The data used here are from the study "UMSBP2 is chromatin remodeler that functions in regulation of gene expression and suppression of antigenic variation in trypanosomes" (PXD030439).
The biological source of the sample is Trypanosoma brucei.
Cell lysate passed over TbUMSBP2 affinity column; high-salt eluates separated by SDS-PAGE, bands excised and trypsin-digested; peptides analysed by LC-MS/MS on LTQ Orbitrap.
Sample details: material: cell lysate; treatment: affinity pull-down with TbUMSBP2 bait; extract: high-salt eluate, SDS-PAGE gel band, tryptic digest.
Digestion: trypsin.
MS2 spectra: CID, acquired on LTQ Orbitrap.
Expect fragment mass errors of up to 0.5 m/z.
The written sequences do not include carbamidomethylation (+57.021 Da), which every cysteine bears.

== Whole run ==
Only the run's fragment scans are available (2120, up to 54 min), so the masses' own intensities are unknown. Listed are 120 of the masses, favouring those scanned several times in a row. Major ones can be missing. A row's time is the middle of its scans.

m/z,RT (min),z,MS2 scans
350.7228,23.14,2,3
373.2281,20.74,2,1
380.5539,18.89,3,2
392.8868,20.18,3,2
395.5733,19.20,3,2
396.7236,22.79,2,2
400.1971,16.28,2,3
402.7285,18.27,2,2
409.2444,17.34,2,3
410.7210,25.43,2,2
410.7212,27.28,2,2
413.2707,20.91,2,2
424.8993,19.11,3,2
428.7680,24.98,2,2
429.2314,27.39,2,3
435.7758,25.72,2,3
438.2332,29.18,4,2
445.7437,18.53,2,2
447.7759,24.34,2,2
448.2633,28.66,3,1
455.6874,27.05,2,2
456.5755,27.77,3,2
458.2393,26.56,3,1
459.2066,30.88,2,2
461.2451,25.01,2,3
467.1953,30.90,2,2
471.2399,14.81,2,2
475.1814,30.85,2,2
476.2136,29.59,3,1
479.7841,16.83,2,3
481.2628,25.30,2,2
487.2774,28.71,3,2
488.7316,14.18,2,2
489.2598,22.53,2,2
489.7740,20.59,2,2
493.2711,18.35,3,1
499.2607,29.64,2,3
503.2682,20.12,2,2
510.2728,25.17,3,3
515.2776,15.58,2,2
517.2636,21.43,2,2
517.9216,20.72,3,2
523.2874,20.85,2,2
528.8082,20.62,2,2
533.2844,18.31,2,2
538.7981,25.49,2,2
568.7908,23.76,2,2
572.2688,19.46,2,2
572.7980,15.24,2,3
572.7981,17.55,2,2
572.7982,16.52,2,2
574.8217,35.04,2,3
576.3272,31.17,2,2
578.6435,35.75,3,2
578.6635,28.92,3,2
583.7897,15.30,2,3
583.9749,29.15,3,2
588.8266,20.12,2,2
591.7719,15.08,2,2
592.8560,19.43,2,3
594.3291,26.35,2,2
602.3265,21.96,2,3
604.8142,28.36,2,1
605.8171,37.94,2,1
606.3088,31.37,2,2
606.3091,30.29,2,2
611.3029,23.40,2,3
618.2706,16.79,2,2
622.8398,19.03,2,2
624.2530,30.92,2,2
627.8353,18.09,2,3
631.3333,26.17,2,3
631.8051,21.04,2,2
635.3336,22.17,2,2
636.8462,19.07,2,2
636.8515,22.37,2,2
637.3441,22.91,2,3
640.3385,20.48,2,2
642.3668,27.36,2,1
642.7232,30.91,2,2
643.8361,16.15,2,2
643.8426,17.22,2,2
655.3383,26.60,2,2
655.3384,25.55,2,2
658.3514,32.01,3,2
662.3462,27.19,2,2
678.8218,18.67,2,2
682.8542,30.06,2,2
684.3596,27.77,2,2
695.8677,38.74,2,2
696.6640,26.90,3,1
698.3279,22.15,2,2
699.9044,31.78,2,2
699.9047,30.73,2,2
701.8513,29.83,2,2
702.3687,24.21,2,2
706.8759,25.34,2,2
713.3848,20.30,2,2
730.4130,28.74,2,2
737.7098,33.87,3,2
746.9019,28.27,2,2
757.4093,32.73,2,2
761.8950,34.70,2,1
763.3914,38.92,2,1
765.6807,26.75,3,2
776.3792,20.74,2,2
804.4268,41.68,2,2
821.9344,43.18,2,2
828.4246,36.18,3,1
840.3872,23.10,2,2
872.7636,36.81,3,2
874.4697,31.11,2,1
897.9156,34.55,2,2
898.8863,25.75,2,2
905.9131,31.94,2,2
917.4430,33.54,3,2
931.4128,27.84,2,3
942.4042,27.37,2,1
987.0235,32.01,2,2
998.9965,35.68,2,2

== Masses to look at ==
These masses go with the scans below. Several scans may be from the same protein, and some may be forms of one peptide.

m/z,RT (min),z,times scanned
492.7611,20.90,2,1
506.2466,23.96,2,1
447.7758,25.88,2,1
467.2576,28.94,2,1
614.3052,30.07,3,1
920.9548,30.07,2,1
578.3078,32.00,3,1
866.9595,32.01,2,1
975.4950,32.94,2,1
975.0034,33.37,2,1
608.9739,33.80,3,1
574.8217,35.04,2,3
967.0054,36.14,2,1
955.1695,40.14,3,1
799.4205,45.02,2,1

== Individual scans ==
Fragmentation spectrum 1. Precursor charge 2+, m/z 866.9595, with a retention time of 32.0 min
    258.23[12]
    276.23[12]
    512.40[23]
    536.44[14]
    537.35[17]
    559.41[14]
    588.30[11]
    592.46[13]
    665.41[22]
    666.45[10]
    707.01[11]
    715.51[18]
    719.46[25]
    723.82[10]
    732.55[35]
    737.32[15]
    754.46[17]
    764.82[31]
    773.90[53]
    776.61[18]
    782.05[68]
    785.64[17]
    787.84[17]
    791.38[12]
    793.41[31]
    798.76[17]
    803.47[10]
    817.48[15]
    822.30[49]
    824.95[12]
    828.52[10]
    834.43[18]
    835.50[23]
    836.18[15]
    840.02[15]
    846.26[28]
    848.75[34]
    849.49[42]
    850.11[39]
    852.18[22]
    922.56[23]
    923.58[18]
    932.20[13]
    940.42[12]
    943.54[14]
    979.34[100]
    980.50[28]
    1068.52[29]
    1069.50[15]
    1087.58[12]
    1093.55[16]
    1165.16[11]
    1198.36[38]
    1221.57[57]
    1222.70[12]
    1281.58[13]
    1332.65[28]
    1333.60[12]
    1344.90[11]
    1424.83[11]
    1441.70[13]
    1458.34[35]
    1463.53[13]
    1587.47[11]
Annotation: 276.23: y(2), 536.44: y(4), 665.41: y(5), 793.41: y(6), 979.34: y(7), 1221.57: y(9), 1463.53: y(11), 732.55: y(11)^2, 782.05: y(12)^2, 817.48: y(13)^2, 512.40: b(5), 754.46: b(7), 940.42: b(8), 1068.52: b(9), 1332.65: y(10)-17, 737.32: b(7)-17, 922.56: b(8)-18, 666.45: y(5)+i, 980.50: y(7)+i, 1069.50: b(9)+i, 1222.70: y(9)+i, 1333.60: y(10)-17+i
Call: VAVNQNKWQEFIEK (confidence 99%)
Protein: Nucleoside hydrolase, putative (Tb07.26A24.720, Q57X73)

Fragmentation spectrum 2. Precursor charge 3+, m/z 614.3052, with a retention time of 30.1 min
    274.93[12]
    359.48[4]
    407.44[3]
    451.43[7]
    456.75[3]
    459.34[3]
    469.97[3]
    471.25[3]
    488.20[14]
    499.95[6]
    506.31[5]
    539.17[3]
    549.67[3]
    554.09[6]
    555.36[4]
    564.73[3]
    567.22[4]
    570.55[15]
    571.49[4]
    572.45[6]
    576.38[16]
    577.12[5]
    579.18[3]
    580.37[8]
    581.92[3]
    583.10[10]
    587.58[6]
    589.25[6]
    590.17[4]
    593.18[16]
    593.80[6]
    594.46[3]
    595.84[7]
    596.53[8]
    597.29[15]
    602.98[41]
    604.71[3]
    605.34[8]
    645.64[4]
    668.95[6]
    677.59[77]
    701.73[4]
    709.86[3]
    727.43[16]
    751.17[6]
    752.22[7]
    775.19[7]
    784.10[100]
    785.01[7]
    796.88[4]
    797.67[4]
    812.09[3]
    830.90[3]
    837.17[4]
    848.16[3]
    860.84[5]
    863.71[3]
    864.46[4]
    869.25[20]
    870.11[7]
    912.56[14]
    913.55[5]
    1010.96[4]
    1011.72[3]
Annotation: 912.56: y(7), 506.31: y(8)^2, 677.59: y(11)^2, 784.10: y(13)^2, 576.38: y(14)^3, 274.93: b(2), 488.20: b(4), 913.55: y(7)+i
Call: NCNVITKVDNEM[Oxidation]FLK (confidence 99%)
Protein: Nucleoside hydrolase, putative (Tb07.26A24.720, Q57X73)

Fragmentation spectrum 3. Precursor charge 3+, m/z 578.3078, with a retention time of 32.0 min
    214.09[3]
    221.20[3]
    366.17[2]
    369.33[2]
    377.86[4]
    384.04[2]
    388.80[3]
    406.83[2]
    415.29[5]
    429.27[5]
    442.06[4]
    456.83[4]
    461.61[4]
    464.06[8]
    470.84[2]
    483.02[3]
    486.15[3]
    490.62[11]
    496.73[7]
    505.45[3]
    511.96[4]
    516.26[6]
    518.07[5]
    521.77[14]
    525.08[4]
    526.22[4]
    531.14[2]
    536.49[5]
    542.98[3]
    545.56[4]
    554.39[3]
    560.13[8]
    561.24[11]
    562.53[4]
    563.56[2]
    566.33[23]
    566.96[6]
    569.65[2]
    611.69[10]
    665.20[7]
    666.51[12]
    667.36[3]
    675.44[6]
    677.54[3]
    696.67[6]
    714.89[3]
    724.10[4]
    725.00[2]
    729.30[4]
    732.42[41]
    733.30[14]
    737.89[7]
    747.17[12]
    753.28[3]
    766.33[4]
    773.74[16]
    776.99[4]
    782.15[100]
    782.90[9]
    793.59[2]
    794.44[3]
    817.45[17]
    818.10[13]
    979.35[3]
The same neutral mass as scan 1, in a different charge state and at about the same time. Recurring here: that scan's y(7), y(11)^2, y(12)^2 and y(13)^2.
Annotation: 979.35: y(7), 490.62: y(7)^2, 554.39: y(8)^2, 611.69: y(9)^2, 675.44: y(10)^2, 732.42: y(11)^2, 782.15: y(12)^2, 521.77: y(12)^3, 817.45: y(13)^2, 377.86: b(7)^2, 470.84: b(8)^2, 666.51: y(10)-18^2, 366.17: b(4)-18
Call: VAVNQNKWQEFIEK (confidence 99%)
Protein: Nucleoside hydrolase, putative (Tb07.26A24.720, Q57X73)

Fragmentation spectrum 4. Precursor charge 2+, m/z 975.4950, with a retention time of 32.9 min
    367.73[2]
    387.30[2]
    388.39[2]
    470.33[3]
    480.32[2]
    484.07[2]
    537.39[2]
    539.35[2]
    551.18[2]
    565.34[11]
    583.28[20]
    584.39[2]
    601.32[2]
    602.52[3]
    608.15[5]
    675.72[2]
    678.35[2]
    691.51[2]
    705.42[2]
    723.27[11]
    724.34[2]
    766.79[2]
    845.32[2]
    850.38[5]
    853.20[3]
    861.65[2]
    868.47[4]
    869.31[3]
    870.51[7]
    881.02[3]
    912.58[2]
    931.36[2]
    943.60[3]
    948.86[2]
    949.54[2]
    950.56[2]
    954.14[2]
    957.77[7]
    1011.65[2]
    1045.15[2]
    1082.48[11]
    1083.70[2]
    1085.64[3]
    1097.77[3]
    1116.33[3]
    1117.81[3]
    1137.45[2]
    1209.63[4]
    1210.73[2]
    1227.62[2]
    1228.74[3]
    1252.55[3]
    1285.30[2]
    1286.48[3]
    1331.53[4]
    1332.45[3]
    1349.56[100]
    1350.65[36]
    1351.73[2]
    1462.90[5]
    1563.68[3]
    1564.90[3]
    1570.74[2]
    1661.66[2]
Annotation: 608.15: y(6), 723.27: y(7), 1082.48: y(10), 1252.55: y(12), 1349.56: y(13), 1563.68: y(15), 601.32: b(6), 868.47: b(9), 1227.62: b(12), 853.20: y(8)-17, 1331.53: y(13)-18, 470.33: b(5)-18, 583.28: b(6)-18, 850.38: b(9)-18, 949.54: b(10)-18, 1209.63: b(12)-18, 1570.74: b(16)-17, 584.39: b(6)-18+i, 724.34: y(7)+i, 1210.73: b(12)-18+i, 1332.45: y(13)-18+i, 1350.65: y(13)+i
Call: LGTDTIPGIVIM[Oxidation]N[Deamidated]GTSESK (confidence 98%)
Protein: Nucleoside hydrolase, putative (Tb07.26A24.720, Q57X73)

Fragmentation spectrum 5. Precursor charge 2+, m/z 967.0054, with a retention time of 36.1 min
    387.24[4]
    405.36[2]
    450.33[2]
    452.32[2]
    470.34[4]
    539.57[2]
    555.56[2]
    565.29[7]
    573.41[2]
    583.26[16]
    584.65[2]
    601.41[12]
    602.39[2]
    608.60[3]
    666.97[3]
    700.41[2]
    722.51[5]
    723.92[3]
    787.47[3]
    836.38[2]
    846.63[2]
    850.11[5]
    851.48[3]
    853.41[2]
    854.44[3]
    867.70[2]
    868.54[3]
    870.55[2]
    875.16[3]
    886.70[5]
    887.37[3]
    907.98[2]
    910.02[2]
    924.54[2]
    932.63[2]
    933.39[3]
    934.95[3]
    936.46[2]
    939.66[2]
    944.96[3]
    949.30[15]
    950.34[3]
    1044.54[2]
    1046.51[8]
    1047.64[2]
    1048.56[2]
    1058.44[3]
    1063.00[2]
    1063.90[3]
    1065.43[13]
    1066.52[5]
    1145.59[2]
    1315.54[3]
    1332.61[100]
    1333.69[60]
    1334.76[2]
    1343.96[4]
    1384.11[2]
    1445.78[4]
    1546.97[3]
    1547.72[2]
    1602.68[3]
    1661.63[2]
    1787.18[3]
Compared with scan 4, the neutral mass is about 16.98 Da lighter. The peaks in common include that scan's b(6) and b(9). Moved by the same mass: scan 4's y(10) to 1065.43, y(13) to 1332.61, y(15) to 1546.97.
Annotation: 450.33: y(4), 722.51: y(7), 853.41: y(8), 1065.43: y(10), 1332.61: y(13), 666.97: y(13)^2, 1445.78: y(14), 1546.97: y(15), 387.24: b(4), 601.41: b(6), 868.54: b(9), 836.38: y(8)-17, 470.34: b(5)-18, 583.26: b(6)-18, 573.41: a(6), 939.66: a(10), 949.30: y(9)-17 or b(10)-18, 602.39: b(6)+i, 1066.52: y(10)+i, 1333.69: y(13)+i
Call: LGTDTIPGIVIMNGTSESK (confidence 99%)
Protein: Nucleoside hydrolase, putative (Tb07.26A24.720, Q57X73)

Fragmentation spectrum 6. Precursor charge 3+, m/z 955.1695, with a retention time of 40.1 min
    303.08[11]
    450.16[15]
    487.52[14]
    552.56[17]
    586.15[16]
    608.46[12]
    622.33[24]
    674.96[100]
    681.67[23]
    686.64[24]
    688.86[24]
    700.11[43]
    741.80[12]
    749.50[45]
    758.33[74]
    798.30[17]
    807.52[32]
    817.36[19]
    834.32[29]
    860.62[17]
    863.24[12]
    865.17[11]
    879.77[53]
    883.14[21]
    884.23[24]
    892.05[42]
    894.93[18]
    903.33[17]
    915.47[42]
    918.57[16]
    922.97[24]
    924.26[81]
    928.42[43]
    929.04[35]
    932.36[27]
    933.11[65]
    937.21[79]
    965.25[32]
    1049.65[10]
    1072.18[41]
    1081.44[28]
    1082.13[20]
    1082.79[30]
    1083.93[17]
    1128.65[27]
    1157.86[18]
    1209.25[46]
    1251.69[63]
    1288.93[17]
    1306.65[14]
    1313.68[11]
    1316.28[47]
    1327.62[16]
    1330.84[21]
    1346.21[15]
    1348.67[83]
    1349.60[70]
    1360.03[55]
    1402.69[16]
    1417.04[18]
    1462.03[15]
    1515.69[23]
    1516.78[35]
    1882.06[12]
Annotation: 450.16: y(4), 608.46: y(6), 1081.44: y(10), 1251.69: y(12), 1348.67: y(13), 674.96: y(13)^2, 918.57: y(18)^2, 1082.79: y(21)^2, 879.77: y(25)^3, 700.11: b(6), 915.47: b(8), 1402.69: b(13), 1515.69: b(14), 758.33: b(14)^2, 892.05: b(17)^2, 1882.06: b(18), 1128.65: b(21)^2, 749.50: b(14)-18^2, 883.14: b(17)-18^2, 1306.65: b(25)-18^2, 1349.60: y(13)+i
Call: LNPDLFSKLGTDTIPGIVIM[Oxidation]NGTSESK (confidence 90%)
Protein: Nucleoside hydrolase, putative (Tb07.26A24.720, Q57X73)

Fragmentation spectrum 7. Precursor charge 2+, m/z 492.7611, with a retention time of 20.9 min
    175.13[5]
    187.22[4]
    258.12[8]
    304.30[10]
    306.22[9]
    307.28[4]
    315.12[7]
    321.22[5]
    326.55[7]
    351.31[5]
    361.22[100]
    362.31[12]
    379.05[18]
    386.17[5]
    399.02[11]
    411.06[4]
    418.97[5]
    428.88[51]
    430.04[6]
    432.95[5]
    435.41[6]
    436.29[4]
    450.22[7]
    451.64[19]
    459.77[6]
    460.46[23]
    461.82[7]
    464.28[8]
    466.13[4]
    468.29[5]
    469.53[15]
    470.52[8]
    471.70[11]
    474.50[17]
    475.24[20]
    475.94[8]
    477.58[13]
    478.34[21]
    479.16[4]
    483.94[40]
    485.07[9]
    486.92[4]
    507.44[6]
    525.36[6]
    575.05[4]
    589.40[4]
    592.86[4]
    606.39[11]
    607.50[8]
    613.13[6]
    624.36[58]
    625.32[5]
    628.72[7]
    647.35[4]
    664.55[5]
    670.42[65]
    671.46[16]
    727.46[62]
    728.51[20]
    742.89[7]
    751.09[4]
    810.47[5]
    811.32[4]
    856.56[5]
Annotation: 175.13: y(1), 304.30: y(2), 361.22: y(3), 460.46: y(4), 670.42: y(6), 727.46: y(7), 856.56: y(8), 428.88: y(8)^2, 464.28: y(9)^2, 258.12: b(3), 315.12: b(4), 525.36: b(6), 624.36: b(7), 810.47: b(9), 606.39: b(7)-18, 483.94: parent-18^2, 362.31: y(3)+i, 625.32: b(7)+i, 671.46: y(6)+i, 728.51: y(7)+i
Call: GAEGPLVGER (confidence 99%)
Protein: Nucleoside hydrolase, putative (Tb07.26A24.720, Q57X73)

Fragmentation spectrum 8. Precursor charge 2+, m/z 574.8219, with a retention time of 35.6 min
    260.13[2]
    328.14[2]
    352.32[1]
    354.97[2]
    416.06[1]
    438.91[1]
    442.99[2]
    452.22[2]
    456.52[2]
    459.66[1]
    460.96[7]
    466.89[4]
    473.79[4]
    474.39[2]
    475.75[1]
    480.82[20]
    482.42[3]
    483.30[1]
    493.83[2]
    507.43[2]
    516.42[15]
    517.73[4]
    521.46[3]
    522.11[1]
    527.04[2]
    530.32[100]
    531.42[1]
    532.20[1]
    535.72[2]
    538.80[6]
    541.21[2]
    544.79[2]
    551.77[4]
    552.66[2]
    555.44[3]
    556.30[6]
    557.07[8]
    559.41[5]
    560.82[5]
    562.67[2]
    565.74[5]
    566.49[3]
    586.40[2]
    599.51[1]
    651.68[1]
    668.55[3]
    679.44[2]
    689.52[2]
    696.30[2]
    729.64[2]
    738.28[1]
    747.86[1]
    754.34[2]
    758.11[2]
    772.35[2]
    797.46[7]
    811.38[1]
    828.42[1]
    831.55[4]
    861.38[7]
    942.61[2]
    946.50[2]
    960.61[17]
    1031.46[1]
Annotation: 456.52: b(4), 668.55: b(6), 797.46: b(7), 960.61: b(8), 480.82: b(8)^2, 530.32: b(9)^2 or y(9)-18^2
Call: ALRDIVEYVA (confidence 98%)
Protein: Nucleoside hydrolase, putative (Tb07.26A24.720, Q57X73)

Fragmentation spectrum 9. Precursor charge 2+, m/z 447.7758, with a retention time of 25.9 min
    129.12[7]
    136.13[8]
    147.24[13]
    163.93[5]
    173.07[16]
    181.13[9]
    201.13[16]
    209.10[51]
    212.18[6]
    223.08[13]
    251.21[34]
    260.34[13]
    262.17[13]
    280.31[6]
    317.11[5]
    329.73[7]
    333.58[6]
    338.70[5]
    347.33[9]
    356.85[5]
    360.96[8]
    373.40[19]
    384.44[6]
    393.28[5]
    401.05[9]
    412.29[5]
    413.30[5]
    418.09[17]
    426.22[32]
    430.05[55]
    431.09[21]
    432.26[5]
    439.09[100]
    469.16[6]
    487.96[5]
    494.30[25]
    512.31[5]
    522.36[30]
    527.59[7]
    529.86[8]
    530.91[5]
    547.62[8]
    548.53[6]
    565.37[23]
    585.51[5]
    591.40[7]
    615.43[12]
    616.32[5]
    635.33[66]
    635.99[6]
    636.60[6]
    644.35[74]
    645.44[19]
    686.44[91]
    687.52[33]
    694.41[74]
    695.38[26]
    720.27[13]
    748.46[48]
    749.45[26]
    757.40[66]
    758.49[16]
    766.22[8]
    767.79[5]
Annotation: 147.24: y(1), 260.34: y(2), 373.40: y(3), 615.43: y(5), 686.44: y(6), 757.40: y(7), 209.10: b(2), 280.31: b(3), 393.28: b(4), 522.36: b(5), 635.33: b(6), 748.46: b(7), 129.12: y(1)-18, 262.17: b(3)-18, 181.13: a(2), 494.30: a(5), 439.09: parent-18^2, 616.32: y(5)+i, 687.52: y(6)+i, 749.45: b(7)+i, 758.49: y(7)+i
Call: HAALEILK (confidence 99%)
Protein: Nucleoside hydrolase, putative (Tb07.26A24.720, Q57X73)

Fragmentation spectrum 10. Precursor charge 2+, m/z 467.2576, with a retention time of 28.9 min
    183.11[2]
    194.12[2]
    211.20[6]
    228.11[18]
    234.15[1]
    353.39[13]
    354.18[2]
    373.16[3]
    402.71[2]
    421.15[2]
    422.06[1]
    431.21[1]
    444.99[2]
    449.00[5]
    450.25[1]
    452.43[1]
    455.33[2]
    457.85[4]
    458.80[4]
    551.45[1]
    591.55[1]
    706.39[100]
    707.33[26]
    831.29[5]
Annotation: 234.15: y(2), 706.39: y(6), 353.39: y(6)^2, 228.11: b(2), 211.20: b(2)-17, 707.33: y(6)+i
Call: LNPDLFSK (confidence 90%)
Protein: Nucleoside hydrolase, putative (Tb07.26A24.720, Q57X73)

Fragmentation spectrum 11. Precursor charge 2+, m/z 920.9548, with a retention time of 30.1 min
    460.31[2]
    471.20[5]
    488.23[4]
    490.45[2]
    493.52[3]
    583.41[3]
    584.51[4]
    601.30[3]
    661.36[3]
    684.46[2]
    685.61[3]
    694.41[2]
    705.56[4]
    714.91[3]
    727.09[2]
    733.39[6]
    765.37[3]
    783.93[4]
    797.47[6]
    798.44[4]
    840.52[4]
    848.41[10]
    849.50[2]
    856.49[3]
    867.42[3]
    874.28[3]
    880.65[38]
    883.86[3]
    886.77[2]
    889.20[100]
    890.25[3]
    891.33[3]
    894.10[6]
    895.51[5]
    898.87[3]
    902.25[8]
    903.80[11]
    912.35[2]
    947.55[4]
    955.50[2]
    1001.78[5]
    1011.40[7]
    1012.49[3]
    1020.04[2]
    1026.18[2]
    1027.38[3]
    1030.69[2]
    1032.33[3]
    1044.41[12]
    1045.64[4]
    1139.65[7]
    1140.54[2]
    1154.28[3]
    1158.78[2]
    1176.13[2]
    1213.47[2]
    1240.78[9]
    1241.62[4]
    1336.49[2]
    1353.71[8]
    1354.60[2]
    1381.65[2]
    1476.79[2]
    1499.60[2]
Annotation: 797.47: y(6), 1139.65: y(9), 1240.78: y(10), 1353.71: y(11), 783.93: y(13)^2, 488.23: b(4), 601.30: b(5), 1044.41: b(9), 895.51: y(7)-17, 471.20: b(4)-17, 583.41: b(5)-18, 684.46: b(6)-18, 460.31: a(4), 1241.62: y(10)+i, 1354.60: y(11)+i
Call: NCNVITKVDNEM[Oxidation]FLK (confidence 99%)
Protein: Nucleoside hydrolase, putative (Tb07.26A24.720, Q57X73)

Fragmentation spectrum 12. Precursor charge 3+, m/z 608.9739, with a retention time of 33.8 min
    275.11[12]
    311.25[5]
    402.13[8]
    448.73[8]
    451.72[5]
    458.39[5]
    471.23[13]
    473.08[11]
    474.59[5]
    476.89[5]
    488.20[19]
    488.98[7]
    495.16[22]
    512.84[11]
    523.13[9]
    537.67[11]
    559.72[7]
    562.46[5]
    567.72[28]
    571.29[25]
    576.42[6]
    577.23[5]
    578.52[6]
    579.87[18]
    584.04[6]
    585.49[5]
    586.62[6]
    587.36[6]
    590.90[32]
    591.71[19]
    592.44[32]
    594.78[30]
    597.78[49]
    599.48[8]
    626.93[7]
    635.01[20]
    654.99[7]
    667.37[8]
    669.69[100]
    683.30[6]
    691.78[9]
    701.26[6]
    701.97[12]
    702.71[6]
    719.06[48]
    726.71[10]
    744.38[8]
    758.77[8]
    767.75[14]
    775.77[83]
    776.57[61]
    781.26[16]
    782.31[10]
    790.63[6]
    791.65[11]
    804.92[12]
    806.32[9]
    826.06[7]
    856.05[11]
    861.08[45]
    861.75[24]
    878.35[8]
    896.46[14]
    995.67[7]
Compared with scan 2, the neutral mass is about 15.99 Da lighter. The peaks in common include that scan's b(2) and b(4). Moved by the same mass, divided by the ion's charge: that scan's y(7) to 896.46, y(11)^2 to 669.69, y(13)^2 to 775.77.
Annotation: 667.37: y(5), 781.26: y(6), 896.46: y(7), 448.73: y(7)^2, 562.46: y(9)^2, 669.69: y(11)^2, 719.06: y(12)^2, 775.77: y(13)^2, 856.05: y(14)^2, 275.11: b(2), 488.20: b(4), 523.13: b(9)^2, 579.87: b(10)^2, 471.23: b(4)-17, 782.31: y(6)+i
Call: NCNVITKVDNEMFLK (confidence 99%)
Protein: Nucleoside hydrolase, putative (Tb07.26A24.720, Q57X73)

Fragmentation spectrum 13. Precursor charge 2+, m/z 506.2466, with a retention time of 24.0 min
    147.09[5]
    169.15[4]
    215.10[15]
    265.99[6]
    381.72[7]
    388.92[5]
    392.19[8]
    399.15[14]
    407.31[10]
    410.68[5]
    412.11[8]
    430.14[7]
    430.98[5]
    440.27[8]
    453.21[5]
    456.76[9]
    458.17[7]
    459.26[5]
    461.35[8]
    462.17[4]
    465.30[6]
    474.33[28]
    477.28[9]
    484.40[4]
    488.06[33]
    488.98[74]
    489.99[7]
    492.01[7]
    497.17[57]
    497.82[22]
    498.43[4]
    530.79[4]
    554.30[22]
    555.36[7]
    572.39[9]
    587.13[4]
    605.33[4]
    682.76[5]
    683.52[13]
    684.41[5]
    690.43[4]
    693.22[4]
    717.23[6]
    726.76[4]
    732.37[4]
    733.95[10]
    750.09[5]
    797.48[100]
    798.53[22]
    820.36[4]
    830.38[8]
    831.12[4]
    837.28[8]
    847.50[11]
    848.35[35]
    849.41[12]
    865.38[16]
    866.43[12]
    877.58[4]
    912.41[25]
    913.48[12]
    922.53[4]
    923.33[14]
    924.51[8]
Annotation: 147.09: y(1), 407.31: y(3), 554.30: y(4), 683.52: y(5), 797.48: y(6), 399.15: y(6)^2, 912.41: y(7), 456.76: y(7)^2, 215.10: b(2), 458.17: b(4), 605.33: b(5), 865.38: b(7), 440.27: b(4)-18, 587.13: b(5)-18, 848.35: b(7)-17, 497.17: parent-18^2, 555.36: y(4)+i, 684.41: y(5)+i, 798.53: y(6)+i, 849.41: b(7)-17+i, 913.48: y(7)+i
Call: VDNEM[Oxidation]FLK (confidence 99%)
Protein: Nucleoside hydrolase, putative (Tb07.26A24.720, Q57X73)

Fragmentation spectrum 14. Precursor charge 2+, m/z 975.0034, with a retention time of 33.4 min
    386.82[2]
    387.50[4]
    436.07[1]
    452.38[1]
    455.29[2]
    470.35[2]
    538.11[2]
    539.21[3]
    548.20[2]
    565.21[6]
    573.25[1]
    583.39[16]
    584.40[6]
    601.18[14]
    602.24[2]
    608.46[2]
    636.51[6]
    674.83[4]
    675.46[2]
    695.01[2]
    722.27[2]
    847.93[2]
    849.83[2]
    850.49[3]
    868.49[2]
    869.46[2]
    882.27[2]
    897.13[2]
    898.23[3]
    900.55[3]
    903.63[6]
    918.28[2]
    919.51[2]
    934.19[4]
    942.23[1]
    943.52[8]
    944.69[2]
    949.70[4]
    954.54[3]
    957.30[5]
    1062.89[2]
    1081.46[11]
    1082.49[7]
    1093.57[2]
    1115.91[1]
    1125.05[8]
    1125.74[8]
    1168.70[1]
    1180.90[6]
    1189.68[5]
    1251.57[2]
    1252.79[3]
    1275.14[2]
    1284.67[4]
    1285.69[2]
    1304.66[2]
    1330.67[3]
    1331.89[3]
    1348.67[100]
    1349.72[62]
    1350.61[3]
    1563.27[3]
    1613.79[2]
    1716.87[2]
Against scan 5, the neutral mass is about 16.00 Da heavier. The peaks in common include scan 5's b(6), b(9) and y(7). Moved by the same mass, divided by the ion's charge: that scan's y(10) to 1081.46, y(13) to 1348.67, y(13)^2 to 674.83.
Annotation: 722.27: y(7), 1081.46: y(10), 1251.57: y(12), 1348.67: y(13), 674.83: y(13)^2, 601.18: b(6), 868.49: b(9), 1330.67: y(13)-18, 583.39: b(6)-18, 850.49: b(9)-18, 949.70: b(10)-18, 584.40: b(6)-18+i, 602.24: b(6)+i, 1082.49: y(10)+i, 1349.72: y(13)+i
Call: LGTDTIPGIVIM[Oxidation]NGTSESK (confidence 90%)
Protein: Nucleoside hydrolase, putative (Tb07.26A24.720, Q57X73)

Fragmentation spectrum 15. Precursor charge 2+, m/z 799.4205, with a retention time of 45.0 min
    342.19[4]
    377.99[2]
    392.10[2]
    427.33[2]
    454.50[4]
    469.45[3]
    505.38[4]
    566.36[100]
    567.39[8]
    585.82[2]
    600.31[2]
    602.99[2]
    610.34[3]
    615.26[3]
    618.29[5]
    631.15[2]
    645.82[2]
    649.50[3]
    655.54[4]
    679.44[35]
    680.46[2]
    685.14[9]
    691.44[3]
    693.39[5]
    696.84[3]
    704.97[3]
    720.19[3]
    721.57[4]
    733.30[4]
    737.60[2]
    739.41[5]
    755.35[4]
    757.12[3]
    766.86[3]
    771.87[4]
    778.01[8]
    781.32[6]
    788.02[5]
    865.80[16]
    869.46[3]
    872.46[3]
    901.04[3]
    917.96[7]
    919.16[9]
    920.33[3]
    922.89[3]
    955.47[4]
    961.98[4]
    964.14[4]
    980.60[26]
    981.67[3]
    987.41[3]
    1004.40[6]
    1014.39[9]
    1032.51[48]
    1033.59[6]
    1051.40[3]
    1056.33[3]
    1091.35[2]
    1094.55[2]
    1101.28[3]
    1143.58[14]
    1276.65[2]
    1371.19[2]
Annotation: 469.45: y(3), 566.36: y(4), 679.44: y(5), 865.80: y(7), 980.60: y(8), 1143.58: y(9), 342.19: b(3), 618.29: b(5), 733.30: b(6), 919.16: b(8), 1032.51: b(9), 1276.65: b(11), 600.31: b(5)-18, 1014.39: b(9)-18, 427.33: a(4), 567.39: y(4)+i, 680.46: y(5)+i, 920.33: b(8)+i, 981.67: y(8)+i, 1033.59: b(9)+i
Call: LLDLYDADIPFFR (confidence 99%)
Protein: Nucleoside hydrolase, putative (Tb07.26A24.720, Q57X73)

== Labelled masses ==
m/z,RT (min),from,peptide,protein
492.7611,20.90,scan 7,GAEGPLVGER,Tb07.26A24.720
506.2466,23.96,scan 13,VDNEM[Oxidation]FLK,Tb07.26A24.720
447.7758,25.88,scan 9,HAALEILK,Tb07.26A24.720
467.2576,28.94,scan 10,LNPDLFSK,Tb07.26A24.720
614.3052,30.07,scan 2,NCNVITKVDNEM[Oxidation]FLK,Tb07.26A24.720
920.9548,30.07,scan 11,NCNVITKVDNEM[Oxidation]FLK,Tb07.26A24.720
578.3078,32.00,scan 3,VAVNQNKWQEFIEK,Tb07.26A24.720
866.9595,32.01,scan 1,VAVNQNKWQEFIEK,Tb07.26A24.720
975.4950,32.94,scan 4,LGTDTIPGIVIM[Oxidation]N[Deamidated]GTSESK,Tb07.26A24.720
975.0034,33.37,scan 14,LGTDTIPGIVIM[Oxidation]NGTSESK,Tb07.26A24.720
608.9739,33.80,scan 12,NCNVITKVDNEMFLK,Tb07.26A24.720
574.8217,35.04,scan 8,ALRDIVEYVA,Tb07.26A24.720
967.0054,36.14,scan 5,LGTDTIPGIVIMNGTSESK,Tb07.26A24.720
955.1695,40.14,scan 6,LNPDLFSKLGTDTIPGIVIM[Oxidation]NGTSESK,Tb07.26A24.720
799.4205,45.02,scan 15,LLDLYDADIPFFR,Tb07.26A24.720

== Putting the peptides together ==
- Scans 1, 2, 3, 4, 5, 6, 7, 8, 9, 10, 11, 12, 13, 14 and 15: 10 peptides of Nucleoside hydrolase, putative (Tb07.26A24.720, Q57X73). These scans cover residues 53-75, 106-113, 143-169, 232-245 and 333-357 of its 357 residues.